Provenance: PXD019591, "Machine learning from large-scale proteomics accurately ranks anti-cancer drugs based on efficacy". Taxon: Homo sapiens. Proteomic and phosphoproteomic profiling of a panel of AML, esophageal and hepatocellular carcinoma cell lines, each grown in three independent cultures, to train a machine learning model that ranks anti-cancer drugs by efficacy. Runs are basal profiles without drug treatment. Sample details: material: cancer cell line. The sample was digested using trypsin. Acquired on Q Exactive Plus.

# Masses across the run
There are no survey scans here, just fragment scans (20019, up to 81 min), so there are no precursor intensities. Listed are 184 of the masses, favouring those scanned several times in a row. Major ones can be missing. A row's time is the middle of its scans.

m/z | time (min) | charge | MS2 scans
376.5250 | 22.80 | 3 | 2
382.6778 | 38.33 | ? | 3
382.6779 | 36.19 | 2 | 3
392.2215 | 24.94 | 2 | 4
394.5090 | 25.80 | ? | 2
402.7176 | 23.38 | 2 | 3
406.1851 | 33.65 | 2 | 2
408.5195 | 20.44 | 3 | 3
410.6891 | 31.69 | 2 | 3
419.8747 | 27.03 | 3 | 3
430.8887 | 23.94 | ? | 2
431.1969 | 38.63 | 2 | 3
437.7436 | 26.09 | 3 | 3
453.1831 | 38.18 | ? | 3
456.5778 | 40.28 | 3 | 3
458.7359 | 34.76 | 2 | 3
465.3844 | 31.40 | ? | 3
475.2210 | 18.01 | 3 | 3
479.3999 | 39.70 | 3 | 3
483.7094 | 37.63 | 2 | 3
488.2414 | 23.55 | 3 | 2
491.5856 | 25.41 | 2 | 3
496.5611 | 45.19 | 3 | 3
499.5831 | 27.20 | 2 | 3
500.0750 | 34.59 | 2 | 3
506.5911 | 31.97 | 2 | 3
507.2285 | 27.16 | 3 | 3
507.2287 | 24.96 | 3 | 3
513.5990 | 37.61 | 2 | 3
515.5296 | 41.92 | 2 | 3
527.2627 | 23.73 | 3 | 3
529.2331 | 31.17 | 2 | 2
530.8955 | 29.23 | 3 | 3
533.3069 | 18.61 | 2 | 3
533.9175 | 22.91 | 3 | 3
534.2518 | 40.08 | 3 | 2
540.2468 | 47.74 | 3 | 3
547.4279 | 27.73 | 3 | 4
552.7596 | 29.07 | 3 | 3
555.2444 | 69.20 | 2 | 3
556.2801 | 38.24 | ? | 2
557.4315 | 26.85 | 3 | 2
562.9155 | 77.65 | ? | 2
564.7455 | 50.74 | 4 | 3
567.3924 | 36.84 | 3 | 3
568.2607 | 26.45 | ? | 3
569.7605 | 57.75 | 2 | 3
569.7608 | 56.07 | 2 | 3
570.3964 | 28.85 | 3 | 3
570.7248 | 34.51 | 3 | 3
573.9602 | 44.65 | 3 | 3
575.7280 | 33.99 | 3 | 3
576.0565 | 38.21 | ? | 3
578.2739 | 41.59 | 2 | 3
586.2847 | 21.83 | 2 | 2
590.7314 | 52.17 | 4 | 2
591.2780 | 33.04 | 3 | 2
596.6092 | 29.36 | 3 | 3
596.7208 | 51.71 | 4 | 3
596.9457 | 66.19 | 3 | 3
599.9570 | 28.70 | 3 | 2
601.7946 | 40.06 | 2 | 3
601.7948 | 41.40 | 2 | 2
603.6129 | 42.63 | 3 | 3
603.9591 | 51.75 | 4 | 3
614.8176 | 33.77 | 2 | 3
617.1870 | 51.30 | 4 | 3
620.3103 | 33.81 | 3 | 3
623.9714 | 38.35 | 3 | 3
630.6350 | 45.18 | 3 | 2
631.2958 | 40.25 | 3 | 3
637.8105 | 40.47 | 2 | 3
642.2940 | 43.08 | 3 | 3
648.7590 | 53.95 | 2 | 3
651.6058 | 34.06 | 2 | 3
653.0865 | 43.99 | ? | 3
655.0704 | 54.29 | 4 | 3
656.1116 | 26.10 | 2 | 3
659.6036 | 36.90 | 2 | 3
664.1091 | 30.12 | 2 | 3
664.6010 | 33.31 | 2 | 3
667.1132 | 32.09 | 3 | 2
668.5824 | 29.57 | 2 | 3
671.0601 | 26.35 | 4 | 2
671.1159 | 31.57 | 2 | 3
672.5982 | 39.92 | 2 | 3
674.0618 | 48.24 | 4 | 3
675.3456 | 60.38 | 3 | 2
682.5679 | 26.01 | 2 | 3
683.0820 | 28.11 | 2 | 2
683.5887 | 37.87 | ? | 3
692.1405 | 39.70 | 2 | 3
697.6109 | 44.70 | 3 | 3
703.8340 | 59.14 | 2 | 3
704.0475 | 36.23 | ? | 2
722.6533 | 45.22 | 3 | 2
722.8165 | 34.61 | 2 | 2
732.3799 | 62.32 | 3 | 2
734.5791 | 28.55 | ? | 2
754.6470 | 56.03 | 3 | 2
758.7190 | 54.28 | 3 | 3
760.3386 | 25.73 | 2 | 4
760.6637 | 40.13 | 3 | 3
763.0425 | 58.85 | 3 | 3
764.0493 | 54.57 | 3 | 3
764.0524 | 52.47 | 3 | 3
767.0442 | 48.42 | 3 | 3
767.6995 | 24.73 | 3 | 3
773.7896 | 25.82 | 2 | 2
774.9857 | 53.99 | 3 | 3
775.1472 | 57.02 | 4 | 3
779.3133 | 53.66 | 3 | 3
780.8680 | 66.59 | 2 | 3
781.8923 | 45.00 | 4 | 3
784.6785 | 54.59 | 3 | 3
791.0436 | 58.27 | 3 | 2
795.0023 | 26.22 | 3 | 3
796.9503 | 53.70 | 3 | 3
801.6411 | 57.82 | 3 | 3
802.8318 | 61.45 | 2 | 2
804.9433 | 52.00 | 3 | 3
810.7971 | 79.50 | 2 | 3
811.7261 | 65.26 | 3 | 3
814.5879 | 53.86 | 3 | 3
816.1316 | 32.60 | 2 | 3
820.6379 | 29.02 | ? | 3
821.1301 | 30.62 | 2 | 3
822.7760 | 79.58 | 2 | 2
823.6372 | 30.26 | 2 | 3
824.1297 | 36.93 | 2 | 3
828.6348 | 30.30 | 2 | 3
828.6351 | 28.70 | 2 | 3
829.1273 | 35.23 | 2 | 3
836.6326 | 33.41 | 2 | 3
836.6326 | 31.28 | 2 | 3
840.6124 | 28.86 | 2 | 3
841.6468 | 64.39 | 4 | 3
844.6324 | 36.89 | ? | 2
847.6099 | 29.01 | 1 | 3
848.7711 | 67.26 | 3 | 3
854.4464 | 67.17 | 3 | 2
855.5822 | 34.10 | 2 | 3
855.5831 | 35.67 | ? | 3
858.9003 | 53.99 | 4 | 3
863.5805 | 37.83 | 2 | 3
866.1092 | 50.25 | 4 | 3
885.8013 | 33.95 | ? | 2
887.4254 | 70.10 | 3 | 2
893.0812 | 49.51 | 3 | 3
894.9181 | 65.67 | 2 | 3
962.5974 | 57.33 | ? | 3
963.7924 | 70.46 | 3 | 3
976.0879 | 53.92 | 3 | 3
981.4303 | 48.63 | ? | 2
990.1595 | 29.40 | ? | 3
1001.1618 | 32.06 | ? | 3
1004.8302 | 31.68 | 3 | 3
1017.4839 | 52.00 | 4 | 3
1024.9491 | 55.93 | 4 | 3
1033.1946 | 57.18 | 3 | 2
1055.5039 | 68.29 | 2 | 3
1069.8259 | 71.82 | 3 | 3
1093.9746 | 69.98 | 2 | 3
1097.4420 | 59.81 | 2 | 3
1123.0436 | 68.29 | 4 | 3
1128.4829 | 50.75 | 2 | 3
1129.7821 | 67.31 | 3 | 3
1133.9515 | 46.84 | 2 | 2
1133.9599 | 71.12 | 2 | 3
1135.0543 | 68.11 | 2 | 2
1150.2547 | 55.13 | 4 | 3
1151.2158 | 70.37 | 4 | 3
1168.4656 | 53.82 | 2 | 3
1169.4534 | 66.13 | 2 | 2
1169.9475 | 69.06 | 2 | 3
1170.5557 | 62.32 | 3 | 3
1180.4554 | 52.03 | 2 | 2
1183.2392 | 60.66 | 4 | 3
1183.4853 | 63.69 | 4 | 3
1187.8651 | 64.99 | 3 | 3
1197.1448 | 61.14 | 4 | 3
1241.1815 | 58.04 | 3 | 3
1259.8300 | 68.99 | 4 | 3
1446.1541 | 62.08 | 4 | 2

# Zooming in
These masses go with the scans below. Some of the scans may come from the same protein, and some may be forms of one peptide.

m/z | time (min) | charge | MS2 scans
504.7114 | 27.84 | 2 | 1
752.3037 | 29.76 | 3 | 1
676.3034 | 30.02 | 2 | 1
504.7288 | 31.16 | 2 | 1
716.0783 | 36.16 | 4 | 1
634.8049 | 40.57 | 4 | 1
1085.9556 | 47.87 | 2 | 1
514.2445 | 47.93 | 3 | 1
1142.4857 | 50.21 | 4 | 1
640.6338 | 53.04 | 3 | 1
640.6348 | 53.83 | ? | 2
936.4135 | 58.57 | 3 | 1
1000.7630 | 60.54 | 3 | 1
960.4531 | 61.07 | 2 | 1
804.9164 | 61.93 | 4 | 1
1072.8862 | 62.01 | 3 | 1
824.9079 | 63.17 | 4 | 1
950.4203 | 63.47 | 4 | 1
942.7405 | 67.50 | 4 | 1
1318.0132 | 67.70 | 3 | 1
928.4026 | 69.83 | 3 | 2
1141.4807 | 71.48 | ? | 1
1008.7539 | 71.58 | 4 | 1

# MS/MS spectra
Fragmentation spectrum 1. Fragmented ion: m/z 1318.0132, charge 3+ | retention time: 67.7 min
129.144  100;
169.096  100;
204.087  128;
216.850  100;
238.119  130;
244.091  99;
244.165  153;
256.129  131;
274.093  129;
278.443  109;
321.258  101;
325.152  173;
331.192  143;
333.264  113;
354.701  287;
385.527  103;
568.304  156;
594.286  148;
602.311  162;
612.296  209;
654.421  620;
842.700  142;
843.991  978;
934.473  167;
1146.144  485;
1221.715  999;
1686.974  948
Annotated peaks: int(PA) (169.096), b3-H3PO4 (238.119), y2 (244.165), int(PAS) (256.129), b4-H3PO4 (325.152), int(PGLTAQ) (568.304), b7-H3PO4 (612.296), y6 (654.421), y17++ (843.991), y23++ (1146.144), y12 (1221.715), y17 (1686.974)
Interpretation: S(ph)PASSSLPAFLPTTHSPPGPQQPPASLPGLTAQPLLSPK
P(correct): 20%
Alternative assignments: SPASSSLPAFLPTTHS(ph)PPGPQQPPASLPGLTAQPLLSPK - 15%; SPASSS(ph)LPAFLPTTHSPPGPQQPPASLPGLTAQPLLSPK - 10%; SPASSSLPAFLPT(ph)THSPPGPQQPPASLPGLTAQPLLSPK - 5%
The doubt is over which residue is modified.
Protein: Tensin-1 (TNS1, Q9HBL0), if the peptide is right

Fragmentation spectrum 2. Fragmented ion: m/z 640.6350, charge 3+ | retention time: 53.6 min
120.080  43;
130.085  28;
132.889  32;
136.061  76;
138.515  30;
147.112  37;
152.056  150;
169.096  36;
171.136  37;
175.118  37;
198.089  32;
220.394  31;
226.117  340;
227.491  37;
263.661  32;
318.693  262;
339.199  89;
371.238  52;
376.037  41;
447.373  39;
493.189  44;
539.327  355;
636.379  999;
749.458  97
Annotated peaks: Imm-F (120.080), int(PA) (169.096), y1 (175.118), b2-H3PO4 (198.089), int(PQ) (226.117), y6++ (318.693), int(PQL) (339.199), y3 (371.238), y5 (539.327), y6 (636.379), y7 (749.458)
Interpretation: S(ph)QSFSEAEPQLPPAPVR
P(correct): 65%
Alternative assignments: SQSFS(ph)EAEPQLPPAPVR - 15%; SQS(ph)FSEAEPQLPPAPVR - 10%
The doubt is over which residue is modified.
Protein: Tensin-1 (TNS1, Q9HBL0)

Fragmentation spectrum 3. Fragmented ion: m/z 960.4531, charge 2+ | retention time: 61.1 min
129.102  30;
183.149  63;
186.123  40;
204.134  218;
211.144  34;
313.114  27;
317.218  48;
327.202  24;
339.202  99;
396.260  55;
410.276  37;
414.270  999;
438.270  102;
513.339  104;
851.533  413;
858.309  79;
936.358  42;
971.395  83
Annotated peaks: y1-H2O (129.102), int(IP-CO) (183.149), y2-H2O (186.123), y2 (204.134), int(IP) (211.144), y3 (317.218), int(IPQ) (339.202), y4-H2O (396.260), y4 (414.270), int(PQLV) (438.270), y5 (513.339), y8 (851.533), b8-H3PO4 (858.309), b9-H3PO4 (971.395)
Interpretation: ATNES(ph)EDEIPQLVPIGK
P(correct): 70%
Alternative assignments: AT(ph)NESEDEIPQLVPIGK - 20%
The doubt is over which residue is modified.
Protein: Ribosomal L1 domain-containing protein 1 (RSL1D1, O76021)

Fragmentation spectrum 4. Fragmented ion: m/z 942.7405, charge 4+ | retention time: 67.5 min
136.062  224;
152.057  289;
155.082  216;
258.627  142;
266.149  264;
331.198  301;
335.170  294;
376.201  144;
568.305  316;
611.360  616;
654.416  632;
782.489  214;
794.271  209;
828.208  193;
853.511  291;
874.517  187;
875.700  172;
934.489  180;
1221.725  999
Annotated peaks: int(PG) (155.082), int(PPA) (266.149), y3 (331.198), int(PGLTAQ) (568.305), y12++ (611.360), y6 (654.416), y7 (782.489), y8 (853.511), y12 (1221.725)
Interpretation: ASSSLPAFLPTTHS(ph)PPGPQQPPASLPGLTAQPLLSPK
P(correct): 30%
Alternative assignments: ASSS(ph)LPAFLPTTHSPPGPQQPPASLPGLTAQPLLSPK - 5%; ASS(ph)SLPAFLPTTHSPPGPQQPPASLPGLTAQPLLSPK - 5%; AS(ph)SSLPAFLPTTHSPPGPQQPPASLPGLTAQPLLSPK - 5%
The doubt is over which residue is modified.
Protein: Tensin-1 (TNS1, Q9HBL0), if the peptide is right

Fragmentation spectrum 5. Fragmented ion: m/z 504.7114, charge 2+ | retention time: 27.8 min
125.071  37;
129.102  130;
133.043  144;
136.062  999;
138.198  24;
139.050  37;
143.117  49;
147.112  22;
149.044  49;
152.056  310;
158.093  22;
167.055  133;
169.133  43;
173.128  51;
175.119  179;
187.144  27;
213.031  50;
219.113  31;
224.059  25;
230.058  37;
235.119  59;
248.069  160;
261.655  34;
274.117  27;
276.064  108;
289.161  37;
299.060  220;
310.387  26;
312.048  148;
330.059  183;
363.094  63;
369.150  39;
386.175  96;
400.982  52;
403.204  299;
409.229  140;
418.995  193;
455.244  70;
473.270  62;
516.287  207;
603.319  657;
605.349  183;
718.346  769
Annotated peaks: none made
Interpretation: unassigned

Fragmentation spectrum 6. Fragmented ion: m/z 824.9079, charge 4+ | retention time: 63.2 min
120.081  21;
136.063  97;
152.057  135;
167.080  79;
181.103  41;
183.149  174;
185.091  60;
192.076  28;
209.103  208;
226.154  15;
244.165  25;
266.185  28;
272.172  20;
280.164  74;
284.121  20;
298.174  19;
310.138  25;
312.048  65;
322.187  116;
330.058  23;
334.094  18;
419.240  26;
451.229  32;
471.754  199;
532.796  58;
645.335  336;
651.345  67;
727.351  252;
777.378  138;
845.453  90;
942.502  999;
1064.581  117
Annotated peaks: Imm-F (120.081), int(PS-H2O) (167.080), int(PS) (185.091), b2 (209.103), y2 (272.172), int(IPS-H2O) (280.164), int(IPS) (298.174), b3 (322.187), y3 (419.240), b4 (451.229), y8++ (471.754), b10++ (532.796), y5 (645.335), b6 (651.345), b14++ (777.378), y7 (845.453), y8 (942.502), b10 (1064.581)
Interpretation: AHLESLVASRPS(ph)PQPLAET(ph)PIPSLPEFPR
P(correct): 90%
Alternative assignments: none close
Protein: Tensin-1 (TNS1, Q9HBL0)

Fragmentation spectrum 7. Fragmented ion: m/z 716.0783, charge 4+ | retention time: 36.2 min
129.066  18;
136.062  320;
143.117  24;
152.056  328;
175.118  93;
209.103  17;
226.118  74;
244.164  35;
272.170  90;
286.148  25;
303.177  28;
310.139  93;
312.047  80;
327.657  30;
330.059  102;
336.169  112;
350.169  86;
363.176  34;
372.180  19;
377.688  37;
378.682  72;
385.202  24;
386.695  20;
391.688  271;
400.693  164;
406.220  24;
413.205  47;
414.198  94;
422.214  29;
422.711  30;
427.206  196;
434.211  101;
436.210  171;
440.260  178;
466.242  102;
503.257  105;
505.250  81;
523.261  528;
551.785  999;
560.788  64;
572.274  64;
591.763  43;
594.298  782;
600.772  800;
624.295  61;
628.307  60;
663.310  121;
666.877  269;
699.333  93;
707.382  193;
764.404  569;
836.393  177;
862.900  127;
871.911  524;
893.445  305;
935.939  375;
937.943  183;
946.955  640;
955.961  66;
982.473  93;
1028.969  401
Annotated peaks: b2 (129.066), y1 (175.118), int(AH) (209.103), b3 (226.118), y2-NH3 (286.148), y2 (303.177), b8++ (350.169), int(GPAH) (363.176), int(PMR) (385.202), b9-H2O++ (391.688), b9++ (400.693), a5 (406.220), b10-H2O++ (427.206), b5 (434.211), b10++ (436.210), y3 (466.242), b6 (505.250), y4 (523.261), y5 (594.298), b13++ (628.307), y12-NH3++ (663.310), b8 (699.333), y6 (707.382), y7 (764.404), b17-H3PO4++ (836.393), b18-H3PO4++ (871.911), y8 (893.445), b19-H3PO4++ (935.939), y17-H3PO4++ (946.955), y18-H3PO4++ (982.473), b21-H3PO4++ (1028.969)
Interpretation: AGPAHAGHTAPMRPS(ph)YSAQEGLAGYQR
P(correct): 50%
Alternative assignments: AGPAHAGHTAPMRPSYS(ph)AQEGLAGYQR - 50%
The doubt is over which residue is modified.
Protein: Tensin-1 (TNS1, Q9HBL0)

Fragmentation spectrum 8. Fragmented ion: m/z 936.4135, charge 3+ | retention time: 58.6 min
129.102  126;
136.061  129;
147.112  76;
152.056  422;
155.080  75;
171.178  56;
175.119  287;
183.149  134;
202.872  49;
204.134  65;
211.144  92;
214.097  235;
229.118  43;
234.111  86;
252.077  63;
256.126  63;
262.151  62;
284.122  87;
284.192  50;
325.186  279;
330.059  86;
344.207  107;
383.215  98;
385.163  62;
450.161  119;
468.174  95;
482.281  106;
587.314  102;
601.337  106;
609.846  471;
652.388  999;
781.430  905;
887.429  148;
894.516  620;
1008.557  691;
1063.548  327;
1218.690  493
Annotated peaks: y1 (175.119), int(PL-CO) (183.149), int(PL) (211.144), b3-H2O (284.122), int(PLN) (325.186), y3 (383.215), y4 (482.281), y11-NH3++ (601.337), y11++ (609.846), y6 (652.388), y7 (781.430), y8 (894.516), y9 (1008.557), y19-H3PO4++ (1063.548), y11 (1218.690)
Interpretation: EATS(ph)DPSRT(ph)PEEEPLNLEGLVAHR
P(correct): 35%
Alternative assignments: EAT(ph)SDPSRT(ph)PEEEPLNLEGLVAHR - 20%; EATS(ph)DPS(ph)RTPEEEPLNLEGLVAHR - 20%; EAT(ph)SDPS(ph)RTPEEEPLNLEGLVAHR - 10%
The doubt is over which residue is modified.
Protein: Tensin-1 (TNS1, Q9HBL0)

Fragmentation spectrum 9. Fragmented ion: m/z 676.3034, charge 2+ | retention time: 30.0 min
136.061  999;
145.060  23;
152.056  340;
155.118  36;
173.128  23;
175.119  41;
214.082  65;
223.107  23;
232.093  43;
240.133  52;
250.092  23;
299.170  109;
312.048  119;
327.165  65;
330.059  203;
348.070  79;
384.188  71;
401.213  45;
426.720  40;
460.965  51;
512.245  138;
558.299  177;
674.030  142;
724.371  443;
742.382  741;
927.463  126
Annotated peaks: b2 (145.060), y1 (175.119), b3-H3PO4 (214.082), int(LGQ) (299.170), b4-H3PO4 (327.165), b5-H3PO4 (384.188), y8-H2O++ (426.720), b6-H3PO4 (512.245), y5 (558.299), y7-H2O (724.371), y7 (742.382), y9 (927.463)
Interpretation: SGS(ph)LGQPSPSAQR
P(correct): 90%
Alternative assignments: S(ph)GSLGQPSPSAQR - 5%
The doubt is over which residue is modified.
Protein: Tensin-1 (TNS1, Q9HBL0)

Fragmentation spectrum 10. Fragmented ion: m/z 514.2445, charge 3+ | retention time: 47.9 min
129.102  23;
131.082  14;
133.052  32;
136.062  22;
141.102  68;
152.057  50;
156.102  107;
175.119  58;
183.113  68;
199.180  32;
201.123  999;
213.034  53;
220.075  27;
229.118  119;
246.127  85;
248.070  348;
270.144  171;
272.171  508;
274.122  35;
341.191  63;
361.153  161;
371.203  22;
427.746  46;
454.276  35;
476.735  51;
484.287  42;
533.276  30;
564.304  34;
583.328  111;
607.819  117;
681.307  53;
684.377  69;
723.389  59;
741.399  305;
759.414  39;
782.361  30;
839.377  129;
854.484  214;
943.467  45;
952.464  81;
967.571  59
Annotated peaks: y1 (175.119), a2 (201.123), int(SC(cam)-CO) (220.075), b2 (229.118), int(C(cam)I-CO) (246.127), int(SC(cam)) (248.070), y2 (272.171), int(C(cam)I) (274.122), y3-H3PO4 (341.191), int(ISC(cam)) (361.153), y8-H3PO4++ (371.203), y9-H3PO4++ (427.746), y9++ (476.735), y10-H3PO4++ (484.287), y10++ (533.276), y11-H3PO4++ (564.304), y6-H3PO4 (583.328), y12-H3PO4++ (607.819), y6 (681.307), y7-H3PO4 (684.377), y8-H3PO4 (741.399), y7 (782.361), y8 (839.377), y9-H3PO4 (854.484), y9 (952.464), y10-H3PO4 (967.571)
Interpretation: DISC(cam)ILGTGGKS(ph)PR
P(correct): 99%
Alternative assignments: none close
Protein: Nuclear pore complex protein Nup107 (NUP107, P57740)

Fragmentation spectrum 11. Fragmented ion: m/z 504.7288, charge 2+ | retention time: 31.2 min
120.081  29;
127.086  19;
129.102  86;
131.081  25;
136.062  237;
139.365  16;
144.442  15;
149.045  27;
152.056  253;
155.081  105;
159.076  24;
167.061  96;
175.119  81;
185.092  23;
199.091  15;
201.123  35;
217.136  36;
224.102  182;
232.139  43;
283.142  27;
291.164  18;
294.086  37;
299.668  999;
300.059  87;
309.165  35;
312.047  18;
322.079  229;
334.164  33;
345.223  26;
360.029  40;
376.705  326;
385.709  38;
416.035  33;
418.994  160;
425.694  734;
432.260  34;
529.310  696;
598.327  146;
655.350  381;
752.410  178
Annotated peaks: int(PG-CO) (127.086), a2 (131.081), int(PG) (155.081), b2 (159.076), y1 (175.119), int(SP) (185.092), int(SL) (201.123), y2 (232.139), y6-H3PO4++ (299.668), int(PGS(ph)) (322.079), y3 (345.223), y8-H3PO4++ (376.705), y8++ (425.694), y4 (432.260), y5 (529.310), y6-H3PO4 (598.327), y7-H3PO4 (655.350), y8-H3PO4 (752.410)
Interpretation: ASPGS(ph)PSLGR
P(correct): 99%
Alternative assignments: none close
Protein: Tensin-1 (TNS1, Q9HBL0)

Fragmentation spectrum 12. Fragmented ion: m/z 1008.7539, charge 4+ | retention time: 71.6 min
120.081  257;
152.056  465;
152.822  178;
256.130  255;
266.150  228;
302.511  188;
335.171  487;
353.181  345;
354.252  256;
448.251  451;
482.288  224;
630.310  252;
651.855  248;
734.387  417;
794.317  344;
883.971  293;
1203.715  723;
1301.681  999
Annotated peaks: Imm-F (120.081), b3 (256.130), int(PPA) (266.150), int(PPAS) (353.181), b7 (630.310), y6 (734.387), y17++ (883.971), y12-H3PO4 (1203.715), y12 (1301.681)
Interpretation: SPASSSLPAFLPTTHS(ph)PPGPQQPPASLPGLTAQPLLS(ph)PK
P(correct): 45%
Alternative assignments: SPASSSLPAFLPT(ph)THSPPGPQQPPASLPGLTAQPLLS(ph)PK - 5%; SPASSSLPAFLPTT(ph)HSPPGPQQPPASLPGLTAQPLLS(ph)PK - 5%
The doubt is over which residue is modified.
Protein: Tensin-1 (TNS1, Q9HBL0), if the peptide is right

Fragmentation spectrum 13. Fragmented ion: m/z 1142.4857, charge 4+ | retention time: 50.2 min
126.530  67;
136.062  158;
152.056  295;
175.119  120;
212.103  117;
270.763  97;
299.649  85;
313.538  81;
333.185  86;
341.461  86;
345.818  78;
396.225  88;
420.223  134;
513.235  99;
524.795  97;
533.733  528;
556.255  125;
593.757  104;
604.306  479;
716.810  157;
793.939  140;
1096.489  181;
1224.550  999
Annotated peaks: none made
Interpretation: unidentified

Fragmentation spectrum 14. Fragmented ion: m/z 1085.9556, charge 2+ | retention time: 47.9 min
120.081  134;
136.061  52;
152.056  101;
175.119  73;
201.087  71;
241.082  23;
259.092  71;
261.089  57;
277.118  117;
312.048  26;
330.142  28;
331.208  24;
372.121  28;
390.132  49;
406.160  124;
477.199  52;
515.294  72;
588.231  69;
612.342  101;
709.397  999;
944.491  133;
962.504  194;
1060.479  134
Annotated peaks: Imm-F (120.081), y1 (175.119), b2 (201.087), int(EE-H2O) (241.082), int(EE) (259.092), int(EM) (261.089), int(FE) (277.118), b3-H2O (330.142), y3 (331.208), int(EEM-H2O) (372.121), int(EEM) (390.132), int(FEE) (406.160), b4 (477.199), y5 (515.294), b5-H2O (588.231), y6 (612.342), y7 (709.397), y10-H3PO4 (962.504), y10 (1060.479)
Interpretation: EAFEEMEGTSPSS(ph)PPPSGVR
P(correct): 75%
Alternative assignments: EAFEEMEGTSPS(ph)SPPPSGVR - 10%
The doubt is over which residue is modified.
Protein: Tensin-1 (TNS1, Q9HBL0)

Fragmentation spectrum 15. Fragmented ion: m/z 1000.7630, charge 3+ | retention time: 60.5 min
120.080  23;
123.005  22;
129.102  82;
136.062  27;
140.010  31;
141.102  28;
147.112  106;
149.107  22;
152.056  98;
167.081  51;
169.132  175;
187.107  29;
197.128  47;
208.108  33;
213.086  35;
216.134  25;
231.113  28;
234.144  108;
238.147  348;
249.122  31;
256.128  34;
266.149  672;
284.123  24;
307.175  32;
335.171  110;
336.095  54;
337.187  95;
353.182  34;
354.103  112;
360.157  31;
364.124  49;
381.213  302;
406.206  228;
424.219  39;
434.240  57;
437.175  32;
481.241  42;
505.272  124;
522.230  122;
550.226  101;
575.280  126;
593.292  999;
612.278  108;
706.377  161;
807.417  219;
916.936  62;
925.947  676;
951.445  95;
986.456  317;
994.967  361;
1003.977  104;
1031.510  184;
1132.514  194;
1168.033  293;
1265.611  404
Annotated peaks: Imm-F (120.080), y1-H2O (129.102), y1 (147.112), int(PV-CO) (169.132), b2 (187.107), int(PV) (197.128), int(PD) (213.086), y2-H2O (216.134), y2 (234.144), b3-H3PO4 (256.128), b3-H2O (336.095), b4-H3PO4 (353.182), b3 (354.103), int(PDF) (360.157), int(S(ph)PV) (364.124), y3 (381.213), a5 (522.230), b5 (550.226), y5-H2O (575.280), y5 (593.292), y6 (706.377), y7 (807.417), y18-H2O++ (916.936), y18++ (925.947), y20-H3PO4++ (1003.977), y9 (1031.510), y11 (1265.611)
Interpretation: VSS(ph)PVASGMSS(ph)PSGGSTVSFSHTLPDFSK
P(correct): 65%
Alternative assignments: VSS(ph)PVASGMS(ph)SPSGGSTVSFSHTLPDFSK - 20%
The doubt is over which residue is modified.
Protein: Tensin-1 (TNS1, Q9HBL0)

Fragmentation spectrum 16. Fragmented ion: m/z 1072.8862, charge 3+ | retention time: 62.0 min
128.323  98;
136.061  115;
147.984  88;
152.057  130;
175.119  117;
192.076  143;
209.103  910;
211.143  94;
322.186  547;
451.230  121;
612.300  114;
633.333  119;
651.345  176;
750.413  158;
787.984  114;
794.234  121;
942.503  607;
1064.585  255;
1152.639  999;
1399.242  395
Against scan 6, this peptide measures about 79.97 Da lighter. The peaks in common include that scan's b2, b3, b4, b6, b10 and y8.
Annotated peaks: y1 (175.119), b2 (209.103), int(PL) (211.143), b3 (322.186), b4 (451.230), b6-H2O (633.333), b6 (651.345), b7 (750.413), y8 (942.503), b10 (1064.585), y10 (1152.639), y26-H3PO4++ (1399.242)
Interpretation: AHLESLVASRPS(ph)PQPLAETPIPSLPEFPR
P(correct): 55%
Alternative assignments: AHLESLVASRPSPQPLAET(ph)PIPSLPEFPR - 35%
The doubt is over which residue is modified.
Protein: Tensin-1 (TNS1, Q9HBL0)

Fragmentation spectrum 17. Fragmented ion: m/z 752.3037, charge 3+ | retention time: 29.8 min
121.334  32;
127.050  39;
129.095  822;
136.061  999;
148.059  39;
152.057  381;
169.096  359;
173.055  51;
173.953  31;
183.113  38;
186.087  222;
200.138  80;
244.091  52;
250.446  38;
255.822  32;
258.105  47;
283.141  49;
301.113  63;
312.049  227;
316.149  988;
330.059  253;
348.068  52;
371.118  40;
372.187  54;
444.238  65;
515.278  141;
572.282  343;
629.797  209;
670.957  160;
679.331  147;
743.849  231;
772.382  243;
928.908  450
Annotated peaks: y1 (148.059), int(PA) (169.096), int(GD) (173.055), b3 (186.087), int(KA) (200.138), int(AGD) (244.091), int(GAE) (258.105), b4 (301.113), y3 (316.149), int(DGKA) (372.187), y4 (444.238), y5 (515.278), y12++ (572.282), y13++ (629.797), y14++ (679.331), y15++ (743.849), y8 (772.382), y19-H3PO4++ (928.908)
Interpretation: GAGDGS(ph)DEEVDGKADGAEAKPAE
P(correct): 99%
Alternative assignments: none close
Protein: Myosin-9 (MYH9, P35579)

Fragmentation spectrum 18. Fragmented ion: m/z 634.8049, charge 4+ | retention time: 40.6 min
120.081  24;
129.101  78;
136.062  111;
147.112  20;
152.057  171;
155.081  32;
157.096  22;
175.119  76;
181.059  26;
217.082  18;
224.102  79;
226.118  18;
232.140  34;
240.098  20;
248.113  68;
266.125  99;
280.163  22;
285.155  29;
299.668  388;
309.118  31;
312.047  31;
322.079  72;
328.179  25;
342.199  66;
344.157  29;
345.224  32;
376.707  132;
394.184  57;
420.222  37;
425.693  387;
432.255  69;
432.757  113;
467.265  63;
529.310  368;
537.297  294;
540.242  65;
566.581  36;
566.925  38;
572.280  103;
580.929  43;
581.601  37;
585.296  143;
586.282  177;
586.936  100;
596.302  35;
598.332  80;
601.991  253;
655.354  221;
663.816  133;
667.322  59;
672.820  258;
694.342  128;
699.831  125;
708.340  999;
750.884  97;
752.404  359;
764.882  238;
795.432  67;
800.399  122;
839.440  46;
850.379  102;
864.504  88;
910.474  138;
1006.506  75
Relative to scan 11, the neutral mass is about 1527.75 Da heavier. The peaks in common include scan 11's y1, y2, y3, y4, y5 and y8++.
Annotated peaks: int(PG) (155.081), y1 (175.119), y2 (232.140), b3-H2O (248.113), b3 (266.125), int(GNL) (285.155), y6-H3PO4++ (299.668), int(PGS(ph)) (322.079), y7-H3PO4++ (328.179), y3 (345.224), y8-H3PO4++ (376.707), b4 (394.184), y9-H3PO4++ (420.222), y8++ (425.693), y4 (432.255), y5 (529.310), b12++ (572.280), y6-H3PO4 (598.332), y7-H3PO4 (655.354), b14-H2O++ (663.816), b14++ (672.820), b15-NH3++ (699.831), b15++ (708.340), y8-H3PO4 (752.404), b16++ (764.882), b17++ (800.399), y9-H3PO4 (839.440), y8 (850.379), y10-H3PO4 (910.474), b11 (1006.506)
Interpretation: GAHQGNLASGLHSNAIASPGS(ph)PSLGR
P(correct): 99%
Alternative assignments: none close
Protein: Tensin-1 (TNS1, Q9HBL0)

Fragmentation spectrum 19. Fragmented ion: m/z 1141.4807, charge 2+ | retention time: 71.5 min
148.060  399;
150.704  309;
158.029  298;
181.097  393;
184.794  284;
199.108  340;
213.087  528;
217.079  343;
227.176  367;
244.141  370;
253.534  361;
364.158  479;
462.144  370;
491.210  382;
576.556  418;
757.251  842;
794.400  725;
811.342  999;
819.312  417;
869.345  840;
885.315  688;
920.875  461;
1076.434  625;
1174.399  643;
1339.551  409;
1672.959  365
Annotated peaks: b2 (244.141), b7 (757.251), y7 (794.400), b8 (885.315), b11-H3PO4 (1076.434), b11 (1174.399)
Interpretation: RSSSS(ph)GDQSSDSLNS(ph)PTLLAL
P(correct): 30%
Alternative assignments: RSSS(ph)SGDQSSDSLNS(ph)PTLLAL - 20%; RSS(ph)SSGDQSSDSLNS(ph)PTLLAL - 20%; RS(ph)SSSGDQSSDSLNS(ph)PTLLAL - 10%
The doubt is over which residue is modified.
Protein: Fos-related antigen 2 (FOSL2, P15408), if the peptide is right

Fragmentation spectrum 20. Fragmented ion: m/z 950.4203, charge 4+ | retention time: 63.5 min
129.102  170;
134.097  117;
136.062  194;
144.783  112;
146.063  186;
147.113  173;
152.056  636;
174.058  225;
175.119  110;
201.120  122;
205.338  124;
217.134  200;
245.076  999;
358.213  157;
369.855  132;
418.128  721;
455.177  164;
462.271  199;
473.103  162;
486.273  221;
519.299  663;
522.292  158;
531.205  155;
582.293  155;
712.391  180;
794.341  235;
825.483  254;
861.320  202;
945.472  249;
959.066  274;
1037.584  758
Annotated peaks: none made
Interpretation: unknown

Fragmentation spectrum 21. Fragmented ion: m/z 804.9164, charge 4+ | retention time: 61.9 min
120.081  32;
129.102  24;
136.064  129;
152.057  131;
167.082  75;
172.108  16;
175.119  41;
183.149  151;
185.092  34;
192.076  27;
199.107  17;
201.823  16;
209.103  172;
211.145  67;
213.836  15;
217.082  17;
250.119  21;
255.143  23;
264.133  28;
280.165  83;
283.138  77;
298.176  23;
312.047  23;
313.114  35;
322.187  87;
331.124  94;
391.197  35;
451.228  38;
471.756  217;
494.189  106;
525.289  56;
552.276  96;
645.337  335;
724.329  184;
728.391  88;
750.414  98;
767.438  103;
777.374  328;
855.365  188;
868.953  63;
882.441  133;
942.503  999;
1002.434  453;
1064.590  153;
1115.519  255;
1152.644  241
Relative to scan 6, the neutral mass is about 79.97 Da lighter. The peaks in common include scan 6's b2, b3, b4, b10, b14++, y5, y8 and y8++.
Annotated peaks: Imm-F (120.081), int(PS-H2O) (167.082), y1 (175.119), int(PL-CO) (183.149), int(PS) (185.092), int(TP) (199.107), b2 (209.103), int(PL) (211.145), int(ES) (217.082), y2-NH3 (255.143), int(IPS-H2O) (280.165), int(IPS) (298.176), b3 (322.187), b4 (451.228), y8++ (471.756), y5 (645.337), b14-H3PO4++ (728.391), b7 (750.414), b14++ (777.374), b16++ (882.441), y8 (942.503), b10 (1064.590), y10 (1152.644)
Interpretation: AHLESLVASRPS(ph)PQPLAETPIPSLPEFPR
P(correct): 85%
Alternative assignments: none close
Protein: Tensin-1 (TNS1, Q9HBL0)

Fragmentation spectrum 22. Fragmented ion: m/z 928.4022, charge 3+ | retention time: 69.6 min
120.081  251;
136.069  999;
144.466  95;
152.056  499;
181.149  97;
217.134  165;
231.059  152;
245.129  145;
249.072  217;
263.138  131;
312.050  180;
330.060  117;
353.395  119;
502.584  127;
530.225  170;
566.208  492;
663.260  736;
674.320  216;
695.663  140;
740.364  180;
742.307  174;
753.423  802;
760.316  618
Annotated peaks: none made
Interpretation: no peptide assigned

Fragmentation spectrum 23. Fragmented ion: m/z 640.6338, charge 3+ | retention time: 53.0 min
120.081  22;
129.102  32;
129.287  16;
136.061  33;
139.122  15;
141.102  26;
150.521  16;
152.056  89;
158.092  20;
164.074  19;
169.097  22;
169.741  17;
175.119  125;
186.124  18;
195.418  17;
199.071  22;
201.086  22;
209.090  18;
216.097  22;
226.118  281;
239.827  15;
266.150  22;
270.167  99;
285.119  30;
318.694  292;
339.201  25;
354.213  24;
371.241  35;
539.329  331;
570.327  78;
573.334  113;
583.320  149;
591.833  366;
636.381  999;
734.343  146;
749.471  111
Annotated peaks: Imm-F (120.081), int(PA-CO) (141.102), y1-NH3 (158.092), int(PA) (169.097), y1 (175.119), y3++ (186.124), b2-NH3 (199.071), int(EA) (201.086), b2 (216.097), int(PQ) (226.118), int(PPA) (266.150), y5++ (270.167), b3-H3PO4 (285.119), y6++ (318.694), int(PQL) (339.201), y3-NH3 (354.213), y3 (371.241), y5 (539.329), y6 (636.381), y7 (749.471)
Interpretation: SQS(ph)FSEAEPQLPPAPVR
P(correct): 55%
Alternative assignments: SQSFS(ph)EAEPQLPPAPVR - 30%
The doubt is over which residue is modified.
Protein: Tensin-1 (TNS1, Q9HBL0)

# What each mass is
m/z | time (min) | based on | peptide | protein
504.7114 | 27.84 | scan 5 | not assigned | -
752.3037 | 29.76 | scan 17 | GAGDGS(ph)DEEVDGKADGAEAKPAE | MYH9
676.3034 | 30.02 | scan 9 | SGS(ph)LGQPSPSAQR (site uncertain) | TNS1
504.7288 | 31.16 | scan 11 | ASPGS(ph)PSLGR | TNS1
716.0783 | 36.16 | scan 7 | AGPAHAGHTAPMRPS(ph)YSAQEGLAGYQR (site uncertain) | TNS1
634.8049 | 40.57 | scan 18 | GAHQGNLASGLHSNAIASPGS(ph)PSLGR | TNS1
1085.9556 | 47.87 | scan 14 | EAFEEMEGTSPSS(ph)PPPSGVR (site uncertain) | TNS1
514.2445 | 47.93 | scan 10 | DISC(cam)ILGTGGKS(ph)PR | NUP107
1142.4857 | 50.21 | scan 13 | not assigned | -
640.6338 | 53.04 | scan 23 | SQS(ph)FSEAEPQLPPAPVR (site uncertain) | TNS1
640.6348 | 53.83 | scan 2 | S(ph)QSFSEAEPQLPPAPVR (site uncertain) | TNS1
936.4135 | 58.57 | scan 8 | EATS(ph)DPSRT(ph)PEEEPLNLEGLVAHR (site uncertain) | TNS1
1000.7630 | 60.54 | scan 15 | VSS(ph)PVASGMSS(ph)PSGGSTVSFSHTLPDFSK (site uncertain) | TNS1
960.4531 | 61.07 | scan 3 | ATNES(ph)EDEIPQLVPIGK (site uncertain) | RSL1D1
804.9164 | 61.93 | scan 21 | AHLESLVASRPS(ph)PQPLAETPIPSLPEFPR | TNS1
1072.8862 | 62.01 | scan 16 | AHLESLVASRPS(ph)PQPLAETPIPSLPEFPR (site uncertain) | TNS1
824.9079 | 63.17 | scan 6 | AHLESLVASRPS(ph)PQPLAET(ph)PIPSLPEFPR | TNS1
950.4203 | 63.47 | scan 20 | not assigned | -
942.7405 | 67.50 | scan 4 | ASSSLPAFLPTTHS(ph)PPGPQQPPASLPGLTAQPLLSPK (only a guess) | TNS1, if the peptide is right
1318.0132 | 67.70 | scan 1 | S(ph)PASSSLPAFLPTTHSPPGPQQPPASLPGLTAQPLLSPK (only a guess) | TNS1, if the peptide is right
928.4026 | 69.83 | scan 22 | not assigned | -
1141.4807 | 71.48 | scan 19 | RSSSS(ph)GDQSSDSLNS(ph)PTLLAL (only a guess) | FOSL2, if the peptide is right
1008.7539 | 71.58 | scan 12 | SPASSSLPAFLPTTHS(ph)PPGPQQPPASLPGLTAQPLLS(ph)PK (only a guess) | TNS1, if the peptide is right

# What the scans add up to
- Scans 2, 6, 7, 8, 9, 11, 14, 15, 16, 18, 21 and 23: 9 peptides of Tensin-1 (TNS1, Q9HBL0). These scans cover residues 692-718, 744-760, 795-823, 977-1000, 1076-1095, 1221-1233, 1381-1406 and 1515-1543 of its 1839 residues. Scans 1, 4 and 12 may belong here too.